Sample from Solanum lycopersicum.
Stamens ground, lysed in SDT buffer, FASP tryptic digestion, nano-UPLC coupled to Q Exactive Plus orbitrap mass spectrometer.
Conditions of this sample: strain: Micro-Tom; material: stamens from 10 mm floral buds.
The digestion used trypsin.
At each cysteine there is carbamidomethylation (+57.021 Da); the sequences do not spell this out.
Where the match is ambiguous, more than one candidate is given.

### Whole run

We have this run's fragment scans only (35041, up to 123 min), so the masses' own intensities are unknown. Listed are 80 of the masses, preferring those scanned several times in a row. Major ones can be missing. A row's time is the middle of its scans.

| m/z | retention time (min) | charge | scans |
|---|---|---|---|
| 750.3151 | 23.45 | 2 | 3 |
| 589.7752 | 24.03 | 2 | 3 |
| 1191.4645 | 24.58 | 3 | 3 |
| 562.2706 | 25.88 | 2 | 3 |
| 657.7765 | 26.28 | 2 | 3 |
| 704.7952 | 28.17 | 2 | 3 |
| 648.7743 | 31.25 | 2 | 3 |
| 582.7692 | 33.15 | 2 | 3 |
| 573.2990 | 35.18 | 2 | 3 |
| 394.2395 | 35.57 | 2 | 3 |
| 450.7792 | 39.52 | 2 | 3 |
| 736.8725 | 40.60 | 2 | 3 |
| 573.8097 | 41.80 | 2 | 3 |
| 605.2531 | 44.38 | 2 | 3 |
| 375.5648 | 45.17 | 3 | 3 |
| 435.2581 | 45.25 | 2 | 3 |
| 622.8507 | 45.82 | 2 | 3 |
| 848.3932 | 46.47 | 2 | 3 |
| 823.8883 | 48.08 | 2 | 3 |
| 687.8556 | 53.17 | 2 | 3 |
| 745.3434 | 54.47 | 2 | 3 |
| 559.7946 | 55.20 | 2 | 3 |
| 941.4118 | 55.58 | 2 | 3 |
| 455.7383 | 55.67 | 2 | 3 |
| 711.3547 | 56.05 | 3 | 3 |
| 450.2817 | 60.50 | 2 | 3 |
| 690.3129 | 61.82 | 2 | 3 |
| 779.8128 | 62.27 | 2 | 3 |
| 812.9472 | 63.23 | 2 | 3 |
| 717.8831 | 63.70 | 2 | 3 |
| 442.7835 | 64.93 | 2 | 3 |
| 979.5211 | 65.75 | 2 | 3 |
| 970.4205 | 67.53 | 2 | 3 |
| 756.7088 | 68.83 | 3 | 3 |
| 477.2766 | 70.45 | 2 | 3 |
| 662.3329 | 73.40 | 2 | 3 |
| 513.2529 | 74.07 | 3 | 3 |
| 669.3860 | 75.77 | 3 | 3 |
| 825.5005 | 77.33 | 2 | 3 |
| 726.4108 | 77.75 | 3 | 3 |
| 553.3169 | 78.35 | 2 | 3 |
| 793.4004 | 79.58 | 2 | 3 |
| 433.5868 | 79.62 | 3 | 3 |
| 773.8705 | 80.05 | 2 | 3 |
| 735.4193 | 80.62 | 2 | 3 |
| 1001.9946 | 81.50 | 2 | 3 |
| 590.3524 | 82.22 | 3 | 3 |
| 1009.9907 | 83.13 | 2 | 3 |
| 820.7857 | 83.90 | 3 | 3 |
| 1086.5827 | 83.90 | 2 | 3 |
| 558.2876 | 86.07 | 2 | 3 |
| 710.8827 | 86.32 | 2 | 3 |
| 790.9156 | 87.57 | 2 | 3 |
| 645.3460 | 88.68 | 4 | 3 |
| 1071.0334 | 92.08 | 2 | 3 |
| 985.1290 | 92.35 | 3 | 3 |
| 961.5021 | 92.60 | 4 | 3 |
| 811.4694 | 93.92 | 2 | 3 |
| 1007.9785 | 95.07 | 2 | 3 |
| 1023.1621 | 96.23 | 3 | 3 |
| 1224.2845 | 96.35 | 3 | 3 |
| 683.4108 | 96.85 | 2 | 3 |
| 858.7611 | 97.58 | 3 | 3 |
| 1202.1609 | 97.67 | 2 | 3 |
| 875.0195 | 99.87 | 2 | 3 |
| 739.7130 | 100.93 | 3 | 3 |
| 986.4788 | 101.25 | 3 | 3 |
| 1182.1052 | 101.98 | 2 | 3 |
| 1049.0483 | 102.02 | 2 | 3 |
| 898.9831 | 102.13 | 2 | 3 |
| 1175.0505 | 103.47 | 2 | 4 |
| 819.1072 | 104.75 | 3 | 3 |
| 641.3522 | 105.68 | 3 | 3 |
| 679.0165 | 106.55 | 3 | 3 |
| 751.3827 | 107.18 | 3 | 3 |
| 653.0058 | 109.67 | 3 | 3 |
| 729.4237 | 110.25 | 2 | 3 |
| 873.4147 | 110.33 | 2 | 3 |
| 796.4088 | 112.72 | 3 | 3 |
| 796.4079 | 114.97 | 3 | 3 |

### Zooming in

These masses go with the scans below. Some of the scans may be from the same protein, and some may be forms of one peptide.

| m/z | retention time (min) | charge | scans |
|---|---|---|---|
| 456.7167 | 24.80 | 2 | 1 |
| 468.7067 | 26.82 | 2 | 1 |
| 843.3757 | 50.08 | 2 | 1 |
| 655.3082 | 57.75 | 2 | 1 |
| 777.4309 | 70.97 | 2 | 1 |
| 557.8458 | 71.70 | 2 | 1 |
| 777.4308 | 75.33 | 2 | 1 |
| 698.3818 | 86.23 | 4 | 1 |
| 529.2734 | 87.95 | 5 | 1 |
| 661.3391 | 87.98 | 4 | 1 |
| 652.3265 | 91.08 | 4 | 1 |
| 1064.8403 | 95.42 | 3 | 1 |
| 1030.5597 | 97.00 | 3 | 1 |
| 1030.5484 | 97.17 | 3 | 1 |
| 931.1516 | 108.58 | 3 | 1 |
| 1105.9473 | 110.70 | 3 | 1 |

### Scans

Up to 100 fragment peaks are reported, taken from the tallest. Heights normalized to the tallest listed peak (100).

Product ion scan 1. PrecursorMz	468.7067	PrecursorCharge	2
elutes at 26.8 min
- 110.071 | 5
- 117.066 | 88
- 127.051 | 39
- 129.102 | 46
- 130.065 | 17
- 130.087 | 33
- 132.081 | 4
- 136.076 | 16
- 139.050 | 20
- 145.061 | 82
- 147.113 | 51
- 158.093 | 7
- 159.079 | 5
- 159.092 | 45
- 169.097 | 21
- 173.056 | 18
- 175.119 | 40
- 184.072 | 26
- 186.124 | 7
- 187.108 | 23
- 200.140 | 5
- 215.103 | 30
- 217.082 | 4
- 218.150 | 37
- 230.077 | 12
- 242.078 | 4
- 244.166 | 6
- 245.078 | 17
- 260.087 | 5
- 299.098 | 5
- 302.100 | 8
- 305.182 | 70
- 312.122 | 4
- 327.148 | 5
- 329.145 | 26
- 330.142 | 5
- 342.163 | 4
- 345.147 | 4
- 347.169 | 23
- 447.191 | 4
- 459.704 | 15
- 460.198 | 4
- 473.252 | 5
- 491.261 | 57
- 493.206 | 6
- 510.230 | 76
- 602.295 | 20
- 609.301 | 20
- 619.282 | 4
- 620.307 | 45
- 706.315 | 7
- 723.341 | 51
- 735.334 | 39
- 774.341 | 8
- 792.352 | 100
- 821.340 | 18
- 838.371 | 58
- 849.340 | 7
Suggested sequence: GSGDEWSAK
Probability correct: 0.99
Source protein: 60S acidic ribosomal protein P3 (A0A3Q7H4U8)
Interpreted peaks:
a2	117.066
b2-H2O	127.051
y1-H2O	129.102
y1-NH3	130.087
b2	145.061
y1	147.113
imm. W	159.092
internal GD	173.056
b3-H2O	184.072
y2-H2O	200.140
internal DE-CO	217.082
y2	218.150
internal SGD-H2O	242.078
internal DE	245.078
internal SGD	260.087
b4-H2O	299.098
internal GDE	302.100
y3	305.182
precursor-H2O 2+	459.704
precursor-NH3 2+	460.198
y4-H2O	473.252
y4	491.261
y5-H2O	602.295
y5	620.307
y6	735.334
y7-H2O	774.341
y7	792.352
Apparently also in the isolation window: VDNVYGDR/2 at m/z 469.22, with y1 175.119, b2 215.103, b3 329.145, y3 347.169, y4 510.230, y5 609.301, y6 723.341, y7 838.371

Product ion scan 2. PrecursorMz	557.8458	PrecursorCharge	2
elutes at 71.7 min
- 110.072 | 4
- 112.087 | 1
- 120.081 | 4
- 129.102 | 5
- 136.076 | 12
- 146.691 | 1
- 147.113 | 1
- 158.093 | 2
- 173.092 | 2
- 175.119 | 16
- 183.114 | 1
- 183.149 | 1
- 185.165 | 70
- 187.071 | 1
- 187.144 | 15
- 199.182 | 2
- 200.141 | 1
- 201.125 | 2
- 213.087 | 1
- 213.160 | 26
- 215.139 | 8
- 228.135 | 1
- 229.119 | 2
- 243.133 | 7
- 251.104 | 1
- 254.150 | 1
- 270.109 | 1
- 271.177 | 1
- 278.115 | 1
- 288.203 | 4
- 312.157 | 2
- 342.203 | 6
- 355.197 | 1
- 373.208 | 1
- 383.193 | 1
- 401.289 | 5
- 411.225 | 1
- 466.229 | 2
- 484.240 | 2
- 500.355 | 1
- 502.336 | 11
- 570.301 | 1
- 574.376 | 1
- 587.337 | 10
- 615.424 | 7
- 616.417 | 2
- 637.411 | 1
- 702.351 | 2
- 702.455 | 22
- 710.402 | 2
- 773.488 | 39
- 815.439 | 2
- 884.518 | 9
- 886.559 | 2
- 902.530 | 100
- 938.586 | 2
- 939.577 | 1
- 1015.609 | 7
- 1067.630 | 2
Suggested sequence: VIEASLTLIR
Probability correct: 0.99
Source protein: arginase (A0A3Q7EK65)
Interpreted peaks:
imm. R-NH3	112.087
y1-NH3	158.093
y1	175.119
internal SL-H2O	183.114
a2	185.165
internal LT-CO	187.144
internal SL	201.125
b2	213.160
internal LT	215.139
internal IE	243.133
y2-NH3	271.177
y2	288.203
b3	342.203
internal ASLT	373.208
y3	401.289
y4	502.336
y5	615.424
y6	702.455
y7	773.488
y8-H2O	884.518
y8	902.530
y9	1015.609

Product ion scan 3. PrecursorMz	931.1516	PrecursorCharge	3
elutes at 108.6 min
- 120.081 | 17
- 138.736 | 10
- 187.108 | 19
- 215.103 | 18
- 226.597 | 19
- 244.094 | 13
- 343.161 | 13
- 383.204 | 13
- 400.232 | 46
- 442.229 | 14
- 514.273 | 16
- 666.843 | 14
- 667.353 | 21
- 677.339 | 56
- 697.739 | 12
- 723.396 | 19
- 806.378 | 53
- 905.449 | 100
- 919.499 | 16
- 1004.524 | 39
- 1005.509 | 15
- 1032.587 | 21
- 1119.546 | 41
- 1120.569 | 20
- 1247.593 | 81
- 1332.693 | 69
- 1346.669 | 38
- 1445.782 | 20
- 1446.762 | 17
Suggested sequence: DVLNILHNLQGDIVGADVVEYNPQR
Probability correct: 0.99
Source protein: arginase (A0A3Q7EK65)
Interpreted peaks:
a2	187.108
b2	215.103
internal GAD	244.094
internal VGAD	343.161
y3-NH3	383.204
y3	400.232
b4	442.229
y4	514.273
b12 2+	666.843
y5	677.339
b13 2+	723.396
y6	806.378
y7	905.449
b8	919.499
y8	1004.524
b9	1032.587
y9	1119.546
y11	1247.593
b12	1332.693
y12	1346.669
b13	1445.782

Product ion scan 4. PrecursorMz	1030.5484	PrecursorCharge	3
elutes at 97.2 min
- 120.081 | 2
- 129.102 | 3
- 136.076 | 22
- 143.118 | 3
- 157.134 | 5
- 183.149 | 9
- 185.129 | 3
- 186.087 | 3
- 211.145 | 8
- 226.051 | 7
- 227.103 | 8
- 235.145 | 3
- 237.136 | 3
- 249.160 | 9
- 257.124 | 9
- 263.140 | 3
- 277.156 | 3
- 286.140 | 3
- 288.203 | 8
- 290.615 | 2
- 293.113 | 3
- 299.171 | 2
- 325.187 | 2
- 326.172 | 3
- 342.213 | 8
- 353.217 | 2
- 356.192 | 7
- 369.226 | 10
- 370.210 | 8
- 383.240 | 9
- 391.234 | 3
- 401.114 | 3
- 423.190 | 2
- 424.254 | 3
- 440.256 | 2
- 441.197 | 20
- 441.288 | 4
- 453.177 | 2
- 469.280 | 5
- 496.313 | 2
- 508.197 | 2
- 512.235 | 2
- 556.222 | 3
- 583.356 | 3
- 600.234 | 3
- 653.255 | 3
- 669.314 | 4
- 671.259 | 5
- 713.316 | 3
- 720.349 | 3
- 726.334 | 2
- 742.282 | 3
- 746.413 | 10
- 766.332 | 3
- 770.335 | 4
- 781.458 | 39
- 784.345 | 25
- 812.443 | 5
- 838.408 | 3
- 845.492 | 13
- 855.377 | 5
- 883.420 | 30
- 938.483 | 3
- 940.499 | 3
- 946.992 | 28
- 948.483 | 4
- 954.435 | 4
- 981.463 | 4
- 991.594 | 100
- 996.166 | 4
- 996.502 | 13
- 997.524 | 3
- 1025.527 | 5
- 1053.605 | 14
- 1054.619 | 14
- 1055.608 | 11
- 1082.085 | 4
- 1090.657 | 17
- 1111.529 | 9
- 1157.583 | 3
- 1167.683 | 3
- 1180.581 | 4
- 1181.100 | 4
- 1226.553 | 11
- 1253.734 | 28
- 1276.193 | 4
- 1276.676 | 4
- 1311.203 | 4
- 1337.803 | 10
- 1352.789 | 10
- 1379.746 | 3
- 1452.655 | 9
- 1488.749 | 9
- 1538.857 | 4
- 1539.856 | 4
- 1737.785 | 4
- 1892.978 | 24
Suggested sequence: ALGGAVASTSLLGVPLGHNSSFLQGPAFAPPR
Probability correct: 0.90
Source protein: arginase (A0A3Q7EK65)
Interpreted peaks:
imm. F	120.081
a2	157.134
b2	185.129
b4	299.171
a5	342.213
y3	369.226
b5	370.210
y4	440.256
b6	469.280
y8	812.443
y18-NH3 2+	938.483
y9	940.499
y18 2+	946.992
y26 2+	1311.203
y14	1488.749
y18	1892.978

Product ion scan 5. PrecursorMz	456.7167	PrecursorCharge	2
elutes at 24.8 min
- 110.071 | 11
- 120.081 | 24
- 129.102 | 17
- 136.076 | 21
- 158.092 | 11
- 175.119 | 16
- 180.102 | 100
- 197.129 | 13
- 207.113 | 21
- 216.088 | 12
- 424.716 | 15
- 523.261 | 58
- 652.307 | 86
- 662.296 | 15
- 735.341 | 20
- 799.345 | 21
Suggested sequence: IM[+15.9949]EGGYAR
Probability correct: 0.99
Source protein: arginase (A0A3Q7EK65)
Interpreted peaks:
imm. Y	136.076
y1-NH3	158.092
y1	175.119
b2-CH4SO	197.129
precursor-CH4SO 2+	424.716
y5	523.261
y6	652.307
y7-CH4SO	735.341
y7	799.345

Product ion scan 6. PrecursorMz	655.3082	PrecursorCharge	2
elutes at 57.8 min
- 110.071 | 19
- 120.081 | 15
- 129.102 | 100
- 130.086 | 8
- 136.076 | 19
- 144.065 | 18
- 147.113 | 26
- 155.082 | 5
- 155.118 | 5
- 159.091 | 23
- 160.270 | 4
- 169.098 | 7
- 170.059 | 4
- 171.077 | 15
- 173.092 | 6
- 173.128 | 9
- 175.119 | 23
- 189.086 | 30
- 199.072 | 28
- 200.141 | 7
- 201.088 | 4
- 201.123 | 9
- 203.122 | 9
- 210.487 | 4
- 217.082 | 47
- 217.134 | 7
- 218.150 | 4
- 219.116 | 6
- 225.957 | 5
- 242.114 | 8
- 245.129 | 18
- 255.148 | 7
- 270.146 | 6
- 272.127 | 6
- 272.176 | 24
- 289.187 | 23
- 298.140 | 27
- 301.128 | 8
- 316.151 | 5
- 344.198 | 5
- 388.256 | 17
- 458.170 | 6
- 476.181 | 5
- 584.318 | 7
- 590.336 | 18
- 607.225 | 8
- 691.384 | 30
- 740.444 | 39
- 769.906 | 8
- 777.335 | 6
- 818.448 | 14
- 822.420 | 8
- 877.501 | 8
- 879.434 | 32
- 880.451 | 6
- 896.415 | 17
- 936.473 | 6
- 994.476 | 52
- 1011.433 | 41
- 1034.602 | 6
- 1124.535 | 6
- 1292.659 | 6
Suggested sequence: DTVDGMTAMVAAK
Probability correct: 0.99
Source protein: arginase (A0A3Q7EK65)
Interpreted peaks:
y1-H2O	129.102
y1-NH3	130.086
y1	147.113
a2	189.086
b2-H2O	199.072
y2-H2O	200.141
y2-NH3	201.123
b2	217.082
y2	218.150
internal VDG	272.127
y3	289.187
b3-H2O	298.140
b3	316.151
y4	388.256
y6	590.336
y7	691.384
y8	822.420
y9	879.434
y10	994.476

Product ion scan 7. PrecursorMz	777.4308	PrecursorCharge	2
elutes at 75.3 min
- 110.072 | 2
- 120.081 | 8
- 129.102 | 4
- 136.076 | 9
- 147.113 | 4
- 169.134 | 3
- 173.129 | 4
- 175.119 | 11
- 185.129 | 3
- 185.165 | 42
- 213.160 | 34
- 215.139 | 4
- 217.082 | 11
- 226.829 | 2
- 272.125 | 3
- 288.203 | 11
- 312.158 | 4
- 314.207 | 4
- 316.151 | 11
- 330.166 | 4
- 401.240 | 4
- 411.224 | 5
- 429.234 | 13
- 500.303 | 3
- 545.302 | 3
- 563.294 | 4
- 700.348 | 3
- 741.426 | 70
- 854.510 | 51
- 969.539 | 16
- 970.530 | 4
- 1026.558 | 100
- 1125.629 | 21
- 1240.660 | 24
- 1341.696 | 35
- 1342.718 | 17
Suggested sequence: VLTDVGDLPVQELR
Probability correct: 0.99
Source protein: arginase (A0A3Q7EK65)
Interpreted peaks:
y1	175.119
a2	185.165
b2	213.160
internal LT	215.139
internal TD	217.082
internal DVG	272.125
y2	288.203
internal LTD-H2O	312.158
b3	314.207
internal TDV	316.151
internal LTD	330.166
a4	401.240
b4-H2O	411.224
b4	429.234
y4	545.302
b7	700.348
y6	741.426
y7	854.510
y8	969.539
y9	1026.558
y10	1125.629
y11	1240.660
y12	1341.696

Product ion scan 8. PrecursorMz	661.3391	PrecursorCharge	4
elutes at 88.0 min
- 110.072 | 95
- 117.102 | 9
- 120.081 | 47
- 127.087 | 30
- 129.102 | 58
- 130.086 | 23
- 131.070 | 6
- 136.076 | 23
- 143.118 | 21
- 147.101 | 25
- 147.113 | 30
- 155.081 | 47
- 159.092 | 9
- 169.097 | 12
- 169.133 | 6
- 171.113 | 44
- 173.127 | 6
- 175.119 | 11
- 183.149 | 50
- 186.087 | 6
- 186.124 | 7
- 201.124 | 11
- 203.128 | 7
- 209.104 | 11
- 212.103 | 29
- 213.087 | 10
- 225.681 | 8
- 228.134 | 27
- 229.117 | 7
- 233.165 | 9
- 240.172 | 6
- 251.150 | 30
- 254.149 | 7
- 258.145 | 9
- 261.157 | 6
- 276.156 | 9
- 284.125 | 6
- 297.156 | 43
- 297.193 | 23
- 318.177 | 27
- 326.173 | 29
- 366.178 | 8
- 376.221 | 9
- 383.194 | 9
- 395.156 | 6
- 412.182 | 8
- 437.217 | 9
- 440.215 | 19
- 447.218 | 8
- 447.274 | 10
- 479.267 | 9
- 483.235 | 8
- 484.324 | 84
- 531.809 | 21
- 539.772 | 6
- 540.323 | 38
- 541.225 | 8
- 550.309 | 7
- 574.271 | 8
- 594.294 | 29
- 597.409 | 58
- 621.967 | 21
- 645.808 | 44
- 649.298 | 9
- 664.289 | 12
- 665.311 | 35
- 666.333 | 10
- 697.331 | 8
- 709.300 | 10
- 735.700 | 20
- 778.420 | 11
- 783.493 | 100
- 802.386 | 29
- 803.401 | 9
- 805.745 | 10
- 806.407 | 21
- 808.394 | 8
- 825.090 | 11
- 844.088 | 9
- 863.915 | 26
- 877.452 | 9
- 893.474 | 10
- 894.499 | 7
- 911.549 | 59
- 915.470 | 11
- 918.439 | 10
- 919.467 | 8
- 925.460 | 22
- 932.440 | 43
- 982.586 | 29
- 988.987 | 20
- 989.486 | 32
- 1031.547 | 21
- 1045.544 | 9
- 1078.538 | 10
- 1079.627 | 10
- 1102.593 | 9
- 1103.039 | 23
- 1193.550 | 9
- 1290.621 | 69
Suggested sequence: LGGPIDILHLDAHPDIYHAFEGNK
Probability correct: 0.98
Source protein: arginase (A0A3Q7EK65)
Interpreted peaks:
imm. H	110.072
imm. F	120.081
y1-H2O	129.102
y1-NH3	130.086
imm. Y	136.076
a2	143.118
y1	147.113
b2	171.113
internal GGP	212.103
b3	228.134
y2	261.157
y3	318.177
internal PID	326.173
internal HLD	366.178
internal GPID	383.194
internal HLDA	437.217
y4	447.218
y8 2+	483.235
y9 2+	539.772
y5	594.294
y16 3+	621.967
y11 2+	645.808
internal PDIYHA	697.331
y19 3+	735.700
y7	802.386
y21 3+	805.745
y15 2+	863.915
y16 2+	932.440
y17 2+	988.987
y17 2+ isotope	989.486
y18 2+	1045.544
y9	1078.538
y19 2+	1103.039
y10	1193.550
y11	1290.621

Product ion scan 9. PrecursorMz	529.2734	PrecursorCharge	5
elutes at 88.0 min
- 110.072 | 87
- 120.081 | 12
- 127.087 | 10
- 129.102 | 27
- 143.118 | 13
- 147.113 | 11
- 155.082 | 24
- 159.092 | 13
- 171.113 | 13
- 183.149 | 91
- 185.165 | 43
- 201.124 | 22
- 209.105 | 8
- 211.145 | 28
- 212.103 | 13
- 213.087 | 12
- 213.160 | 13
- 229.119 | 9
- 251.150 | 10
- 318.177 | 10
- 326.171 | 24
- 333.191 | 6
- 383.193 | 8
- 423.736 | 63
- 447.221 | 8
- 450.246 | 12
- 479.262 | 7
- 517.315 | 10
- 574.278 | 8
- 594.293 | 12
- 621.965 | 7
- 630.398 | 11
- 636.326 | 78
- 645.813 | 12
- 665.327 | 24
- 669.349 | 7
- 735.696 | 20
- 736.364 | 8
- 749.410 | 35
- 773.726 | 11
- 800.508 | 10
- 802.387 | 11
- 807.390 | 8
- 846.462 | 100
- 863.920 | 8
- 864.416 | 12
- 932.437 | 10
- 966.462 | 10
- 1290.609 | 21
The same neutral mass as scan 8, in a different charge state and at about the same time. The peaks in common include scan 8's y5, y7, y11, y11 2+, y15 2+, y16 2+, y16 3+ and y19 3+.
Suggested sequence: LGGPIDILHLDAHPDIYHAFEGNK
Probability correct: 0.90
Source protein: arginase (A0A3Q7EK65)
Interpreted peaks:
imm. H	110.072
imm. F	120.081
y1-H2O	129.102
a2	143.118
y1	147.113
b2	171.113
internal GGP	212.103
y3	318.177
internal PID	326.171
internal GPID	383.193
y4	447.221
internal DILH	479.262
y5	594.293
y16 3+	621.965
y11 2+	645.813
y6	665.327
y19 3+	735.696
y7	802.387
y15 2+	863.920
y15 2+ isotope	864.416
y16 2+	932.437
y11	1290.609

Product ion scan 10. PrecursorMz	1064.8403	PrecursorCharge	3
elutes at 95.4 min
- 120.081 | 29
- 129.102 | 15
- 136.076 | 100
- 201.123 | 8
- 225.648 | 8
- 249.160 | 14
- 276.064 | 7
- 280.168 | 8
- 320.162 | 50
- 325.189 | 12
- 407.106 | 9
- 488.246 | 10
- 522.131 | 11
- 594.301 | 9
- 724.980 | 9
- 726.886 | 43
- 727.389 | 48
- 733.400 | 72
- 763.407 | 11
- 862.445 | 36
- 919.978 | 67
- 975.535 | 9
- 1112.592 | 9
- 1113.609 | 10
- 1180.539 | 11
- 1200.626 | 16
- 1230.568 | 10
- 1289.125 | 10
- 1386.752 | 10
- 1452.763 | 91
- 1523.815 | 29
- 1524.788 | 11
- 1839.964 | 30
Suggested sequence: GVYISVDVDCMDPAFAPGVSHIEPGGLSFR
Probability correct: 0.90
Source protein: arginase (A0A3Q7EK65)
Interpreted peaks:
imm. F	120.081
a2	129.102
imm. Y	136.076
internal IS	201.123
internal DC	276.064
b3	320.162
internal APGV	325.189
internal DCM	407.106
internal DCMD	522.131
y14 2+	726.886
y14 2+ isotope	727.389
y7	733.400
y8	862.445
y18 2+	919.978
y9	975.535
y10	1112.592
y22 2+	1180.539
b23 2+	1230.568
y14	1452.763
y15	1523.815

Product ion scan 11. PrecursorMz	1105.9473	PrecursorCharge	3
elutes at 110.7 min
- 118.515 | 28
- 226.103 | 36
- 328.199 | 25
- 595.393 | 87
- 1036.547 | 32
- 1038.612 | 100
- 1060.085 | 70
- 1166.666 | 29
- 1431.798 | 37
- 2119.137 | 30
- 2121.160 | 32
Suggested sequence: GLGGAVASTSLLGIPLGHNSSFLQGPAFAPPLIR
Probability correct: 0.60
Source protein: arginase (A0A3Q7EK65), if the peptide is right
Interpreted peaks:
y5	595.393
y10	1038.612
y20 2+	1060.085
y11	1166.666
y20	2119.137

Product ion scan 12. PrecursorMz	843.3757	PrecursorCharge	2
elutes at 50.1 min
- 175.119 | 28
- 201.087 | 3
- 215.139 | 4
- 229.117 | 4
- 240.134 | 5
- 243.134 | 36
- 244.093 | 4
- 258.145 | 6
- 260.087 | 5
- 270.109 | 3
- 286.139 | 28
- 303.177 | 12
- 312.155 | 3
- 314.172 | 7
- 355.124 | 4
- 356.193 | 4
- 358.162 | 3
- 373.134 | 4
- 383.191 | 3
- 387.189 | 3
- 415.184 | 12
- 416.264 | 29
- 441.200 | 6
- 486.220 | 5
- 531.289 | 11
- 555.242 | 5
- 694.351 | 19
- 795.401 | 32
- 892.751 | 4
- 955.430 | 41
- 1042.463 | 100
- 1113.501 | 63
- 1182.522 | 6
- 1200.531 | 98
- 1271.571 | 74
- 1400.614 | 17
Suggested sequence: GDLEASASCTYDLQR
Probability correct: 0.99
Source protein: 60S acidic ribosomal protein P3 (A0A3Q7H4U8)
Interpreted peaks:
y1	175.119
internal EA	201.087
internal LE-CO	215.139
internal DL	229.117
internal LE	243.134
a3	258.145
b3	286.139
y2	303.177
internal LEA	314.172
internal DLE	358.162
a4	387.189
b4	415.184
y3	416.264
b5	486.220
y4	531.289
b6-H2O	555.242
y5	694.351
y6	795.401
y7	955.430
y8	1042.463
y9	1113.501
y10-H2O	1182.522
y10	1200.531
y11	1271.571
y12	1400.614

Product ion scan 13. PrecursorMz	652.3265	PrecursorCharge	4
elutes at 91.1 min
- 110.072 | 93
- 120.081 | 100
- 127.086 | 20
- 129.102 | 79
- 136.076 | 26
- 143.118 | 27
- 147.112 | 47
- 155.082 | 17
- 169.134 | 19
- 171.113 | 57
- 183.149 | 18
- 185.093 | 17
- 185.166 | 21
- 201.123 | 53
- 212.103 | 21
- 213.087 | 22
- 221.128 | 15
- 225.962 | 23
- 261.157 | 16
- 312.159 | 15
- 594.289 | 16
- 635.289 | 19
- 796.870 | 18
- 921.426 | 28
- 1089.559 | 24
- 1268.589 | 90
Suggested sequence: LGGPVDILHLDAHPDIYDAFEGNK
Probability correct: 0.90
Source protein: arginase (A0A3Q7EK65)
Interpreted peaks:
imm. H	110.072
imm. F	120.081
internal GP-CO	127.086
y1-H2O	129.102
imm. Y	136.076
a2	143.118
y1	147.112
internal GP	155.082
b2	171.113
internal PD-CO	185.093
internal GGP	212.103
internal PD	213.087
y2	261.157
internal PVD	312.159
y5	594.289
y16 2+	921.426
y11	1268.589

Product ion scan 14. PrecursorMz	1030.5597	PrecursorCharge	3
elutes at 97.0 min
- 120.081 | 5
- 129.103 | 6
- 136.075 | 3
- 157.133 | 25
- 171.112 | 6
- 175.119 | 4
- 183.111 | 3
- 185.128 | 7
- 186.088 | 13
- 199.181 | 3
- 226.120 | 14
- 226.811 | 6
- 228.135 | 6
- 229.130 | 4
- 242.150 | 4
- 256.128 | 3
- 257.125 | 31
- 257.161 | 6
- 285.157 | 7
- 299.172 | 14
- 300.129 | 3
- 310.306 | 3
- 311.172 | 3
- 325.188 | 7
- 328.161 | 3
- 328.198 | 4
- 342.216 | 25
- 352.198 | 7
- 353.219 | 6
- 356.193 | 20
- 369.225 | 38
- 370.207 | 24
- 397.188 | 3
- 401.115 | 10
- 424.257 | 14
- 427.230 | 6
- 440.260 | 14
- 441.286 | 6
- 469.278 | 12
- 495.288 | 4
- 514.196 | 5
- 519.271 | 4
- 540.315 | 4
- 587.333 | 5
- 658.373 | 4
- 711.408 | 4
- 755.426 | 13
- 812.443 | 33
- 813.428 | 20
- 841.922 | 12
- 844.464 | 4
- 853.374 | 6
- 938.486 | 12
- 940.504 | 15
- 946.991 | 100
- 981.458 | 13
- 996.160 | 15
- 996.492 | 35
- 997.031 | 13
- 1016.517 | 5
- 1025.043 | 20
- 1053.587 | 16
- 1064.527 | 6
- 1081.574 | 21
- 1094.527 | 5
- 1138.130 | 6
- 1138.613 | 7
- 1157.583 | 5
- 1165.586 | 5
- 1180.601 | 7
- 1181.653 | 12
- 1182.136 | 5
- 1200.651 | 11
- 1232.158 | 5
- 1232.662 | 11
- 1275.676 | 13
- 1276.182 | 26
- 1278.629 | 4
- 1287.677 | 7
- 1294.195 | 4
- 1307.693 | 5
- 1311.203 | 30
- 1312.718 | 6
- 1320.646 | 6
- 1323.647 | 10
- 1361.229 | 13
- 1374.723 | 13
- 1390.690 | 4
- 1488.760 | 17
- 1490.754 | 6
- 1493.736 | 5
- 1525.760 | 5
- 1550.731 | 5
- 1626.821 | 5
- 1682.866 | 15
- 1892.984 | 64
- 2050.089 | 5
Same precursor as scan 4 and at about the same time. Shared peaks include scan 4's y3, y4, y8, y9, y14, y18, y18 2+ and y26 2+.
Suggested sequence: ALGGAVASTSLLGVPLGHNSSFLQGPAFAPPR
Probability correct: 0.99
Source protein: arginase (A0A3Q7EK65)
Interpreted peaks:
imm. F	120.081
a2	157.133
internal LG	171.112
y1	175.119
b2	185.128
internal QG	186.088
internal GPA	226.120
internal LGG	228.135
b3	242.150
internal GGAV	285.157
b4	299.172
a5	342.216
b5-H2O	352.198
y3	369.225
b5	370.207
y4	440.260
a6	441.286
b6	469.278
internal PLGHN	519.271
b7	540.315
y5	587.333
y6	658.373
y7	755.426
y8	812.443
y15 2+	813.428
y16 2+	841.922
y18-NH3 2+	938.486
y9	940.504
y18 2+	946.991
y20-NH3 2+	1016.517
y20 2+	1025.043
y10	1053.587
y21 2+	1081.574
y22 2+	1138.130
y23 2+	1181.653
y11	1200.651
y24 2+	1232.158
y24 2+ isotope	1232.662
y25 2+	1275.676
y25 2+ isotope	1276.182
y12	1287.677
y26 2+	1311.203
b29 2+	1361.229
y13	1374.723
y14	1488.760
y16	1682.866
y18	1892.984

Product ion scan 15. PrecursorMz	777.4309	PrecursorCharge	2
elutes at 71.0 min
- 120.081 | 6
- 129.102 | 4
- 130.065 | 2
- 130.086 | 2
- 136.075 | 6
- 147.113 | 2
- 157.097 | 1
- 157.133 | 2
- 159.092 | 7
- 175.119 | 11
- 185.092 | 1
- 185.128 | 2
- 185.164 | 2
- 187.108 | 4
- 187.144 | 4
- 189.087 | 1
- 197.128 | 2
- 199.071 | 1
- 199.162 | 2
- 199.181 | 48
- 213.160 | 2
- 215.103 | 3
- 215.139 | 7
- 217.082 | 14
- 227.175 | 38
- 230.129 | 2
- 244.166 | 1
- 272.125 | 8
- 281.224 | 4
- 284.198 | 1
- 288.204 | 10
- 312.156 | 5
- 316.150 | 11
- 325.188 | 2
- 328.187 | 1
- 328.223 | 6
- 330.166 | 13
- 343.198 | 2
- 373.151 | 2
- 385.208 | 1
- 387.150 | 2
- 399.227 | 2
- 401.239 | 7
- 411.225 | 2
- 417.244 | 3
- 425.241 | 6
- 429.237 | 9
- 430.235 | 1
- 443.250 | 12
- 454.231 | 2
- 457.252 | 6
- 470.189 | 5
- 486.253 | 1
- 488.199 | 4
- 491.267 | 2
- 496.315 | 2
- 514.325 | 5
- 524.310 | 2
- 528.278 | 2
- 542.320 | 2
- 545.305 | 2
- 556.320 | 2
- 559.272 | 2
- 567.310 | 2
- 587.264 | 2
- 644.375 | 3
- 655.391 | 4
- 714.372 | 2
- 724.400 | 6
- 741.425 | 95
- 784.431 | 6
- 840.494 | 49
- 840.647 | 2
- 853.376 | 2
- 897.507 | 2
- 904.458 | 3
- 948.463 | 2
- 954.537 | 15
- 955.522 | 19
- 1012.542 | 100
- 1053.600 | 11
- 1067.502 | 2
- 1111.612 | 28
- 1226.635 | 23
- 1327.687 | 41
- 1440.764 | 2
Suggested sequence: ILTDVGDVPVQELR
Probability correct: 0.99
Source protein: arginase (A0A3Q7EK65)
Interpreted peaks:
internal VG-CO	129.102
internal VG	157.097
y1	175.119
internal DV-CO	187.108
internal LT-CO	187.144
internal TD-CO	189.087
internal VP	197.128
internal TD-H2O	199.071
a2	199.181
internal DV	215.103
internal LT	215.139
internal TD	217.082
b2	227.175
internal DVG	272.125
y2	288.204
internal DVP	312.156
internal TDV	316.150
internal PVQ	325.188
b3	328.223
internal LTD	330.166
internal DVGD	387.150
internal DVPV	411.225
y3	417.244
b4-H2O	425.241
internal LTDV	429.237
b4	443.250
internal PVQE	454.231
a5	514.325
b5-H2O	524.310
y4-NH3	528.278
b5	542.320
y4	545.305
y5	644.375
b7	714.372
y6-NH3	724.400
y6	741.425
y7	840.494
y8	955.522
y9	1012.542
y10	1111.612
y11	1226.635
y12	1327.687
y13	1440.764
Apparently also in the isolation window: ETTGIVGLEVVPNAR/2 at m/z 777.93, with y4 457.252, y5 556.320, y6 655.391, y7 784.431, y9 954.537, y10 1053.600

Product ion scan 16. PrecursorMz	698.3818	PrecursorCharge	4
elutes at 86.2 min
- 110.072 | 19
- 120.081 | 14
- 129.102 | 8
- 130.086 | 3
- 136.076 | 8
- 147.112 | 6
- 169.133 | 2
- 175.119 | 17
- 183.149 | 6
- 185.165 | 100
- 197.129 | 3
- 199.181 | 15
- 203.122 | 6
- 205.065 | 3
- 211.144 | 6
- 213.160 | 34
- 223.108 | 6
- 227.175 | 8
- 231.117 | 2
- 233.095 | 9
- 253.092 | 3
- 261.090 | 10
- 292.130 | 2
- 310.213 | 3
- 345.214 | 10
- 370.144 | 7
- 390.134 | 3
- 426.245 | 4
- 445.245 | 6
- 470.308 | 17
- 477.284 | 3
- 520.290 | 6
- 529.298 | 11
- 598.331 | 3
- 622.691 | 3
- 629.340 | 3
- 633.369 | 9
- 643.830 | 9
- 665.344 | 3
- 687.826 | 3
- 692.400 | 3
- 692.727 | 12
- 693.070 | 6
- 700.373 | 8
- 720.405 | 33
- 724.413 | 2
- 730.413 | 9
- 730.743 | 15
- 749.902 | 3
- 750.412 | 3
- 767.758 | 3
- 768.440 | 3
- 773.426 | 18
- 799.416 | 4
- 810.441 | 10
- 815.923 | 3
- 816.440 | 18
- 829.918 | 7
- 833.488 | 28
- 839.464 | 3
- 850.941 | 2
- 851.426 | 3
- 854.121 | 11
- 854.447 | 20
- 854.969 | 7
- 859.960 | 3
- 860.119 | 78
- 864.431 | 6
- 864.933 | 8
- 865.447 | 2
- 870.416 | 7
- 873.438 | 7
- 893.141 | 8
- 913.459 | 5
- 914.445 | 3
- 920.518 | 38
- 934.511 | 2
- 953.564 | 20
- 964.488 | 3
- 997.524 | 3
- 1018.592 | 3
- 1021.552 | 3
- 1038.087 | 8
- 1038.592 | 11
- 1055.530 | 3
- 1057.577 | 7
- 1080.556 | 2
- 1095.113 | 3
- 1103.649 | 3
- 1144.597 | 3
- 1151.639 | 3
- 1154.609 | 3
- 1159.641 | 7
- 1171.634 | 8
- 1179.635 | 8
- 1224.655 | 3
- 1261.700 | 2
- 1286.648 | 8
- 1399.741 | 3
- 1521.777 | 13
Suggested sequence: LVMEENPLRPLVLGGDHSISYPVVR
Probability correct: 0.99
Source protein: arginase (A0A3Q7EK65)
Interpreted peaks:
imm. H	110.072
imm. Y	136.076
internal PV-CO	169.133
y1	175.119
internal PL-CO	183.149
a2	185.165
internal PV	197.129
internal VM-CO	203.122
internal PL	211.144
b2	213.160
internal VM	231.117
internal ME-CO	233.095
internal DH	253.092
internal ME	261.090
internal PLV	310.213
internal MEE	390.134
y4	470.308
y9-H2O 2+	520.290
y9 2+	529.298
y5	633.369
y12 2+	643.830
y19 3+	692.400
y13 2+	700.373
y6	720.405
y20 3+	730.413
y20 3+ isotope	730.743
y14 2+	749.902
y21 3+	773.426
y22 3+	816.440
y7	833.488
y16 2+	854.969
y23 3+	860.119
y24 3+	893.141
y8	920.518
y19 2+	1038.087
y19 2+ isotope	1038.592
y9	1057.577
y20 2+	1095.113
y10-H2O	1154.609
y21 2+	1159.641
b10	1179.635
y12	1286.648
y13	1399.741

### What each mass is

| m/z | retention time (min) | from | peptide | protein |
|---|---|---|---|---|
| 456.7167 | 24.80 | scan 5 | IM[+15.9949]EGGYAR | arginase (A0A3Q7EK65) |
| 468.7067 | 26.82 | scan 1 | GSGDEWSAK | 60S acidic ribosomal protein P3 (A0A3Q7H4U8) |
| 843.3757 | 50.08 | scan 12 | GDLEASASCTYDLQR | 60S acidic ribosomal protein P3 (A0A3Q7H4U8) |
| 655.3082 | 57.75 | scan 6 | DTVDGMTAMVAAK | arginase (A0A3Q7EK65) |
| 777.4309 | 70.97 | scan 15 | ILTDVGDVPVQELR | arginase (A0A3Q7EK65) |
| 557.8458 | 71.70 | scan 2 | VIEASLTLIR | arginase (A0A3Q7EK65) |
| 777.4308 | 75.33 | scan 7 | VLTDVGDLPVQELR | arginase (A0A3Q7EK65) |
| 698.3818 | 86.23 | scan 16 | LVMEENPLRPLVLGGDHSISYPVVR | arginase (A0A3Q7EK65) |
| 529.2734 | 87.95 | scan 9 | LGGPIDILHLDAHPDIYHAFEGNK | arginase (A0A3Q7EK65) |
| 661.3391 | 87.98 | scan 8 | LGGPIDILHLDAHPDIYHAFEGNK | arginase (A0A3Q7EK65) |
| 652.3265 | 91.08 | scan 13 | LGGPVDILHLDAHPDIYDAFEGNK | arginase (A0A3Q7EK65) |
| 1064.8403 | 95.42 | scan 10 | GVYISVDVDCMDPAFAPGVSHIEPGGLSFR | arginase (A0A3Q7EK65) |
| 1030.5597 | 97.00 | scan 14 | ALGGAVASTSLLGVPLGHNSSFLQGPAFAPPR | arginase (A0A3Q7EK65) |
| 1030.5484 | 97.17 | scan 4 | ALGGAVASTSLLGVPLGHNSSFLQGPAFAPPR | arginase (A0A3Q7EK65) |
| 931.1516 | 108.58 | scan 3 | DVLNILHNLQGDIVGADVVEYNPQR | arginase (A0A3Q7EK65) |
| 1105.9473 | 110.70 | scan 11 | GLGGAVASTSLLGIPLGHNSSFLQGPAFAPPLIR (uncertain) | arginase (A0A3Q7EK65), if the peptide is right |

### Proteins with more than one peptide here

- Scans 1 and 12: 2 peptides of 60S acidic ribosomal protein P3 (A0A3Q7H4U8). These scans cover residues 10-18 and 22-36 of its 68 residues.
- Scans 2, 3, 4, 5, 6, 7, 8, 9, 10, 13, 14, 15 and 16: 11 peptides of arginase (A0A3Q7EK65). These scans cover residues 32-41, 53-84, 109-122, 141-165, 171-194, 204-211, 260-289, 315-327, 435-448, 497-520 and 616-640 of its 664 residues. Scan 11 may belong here too.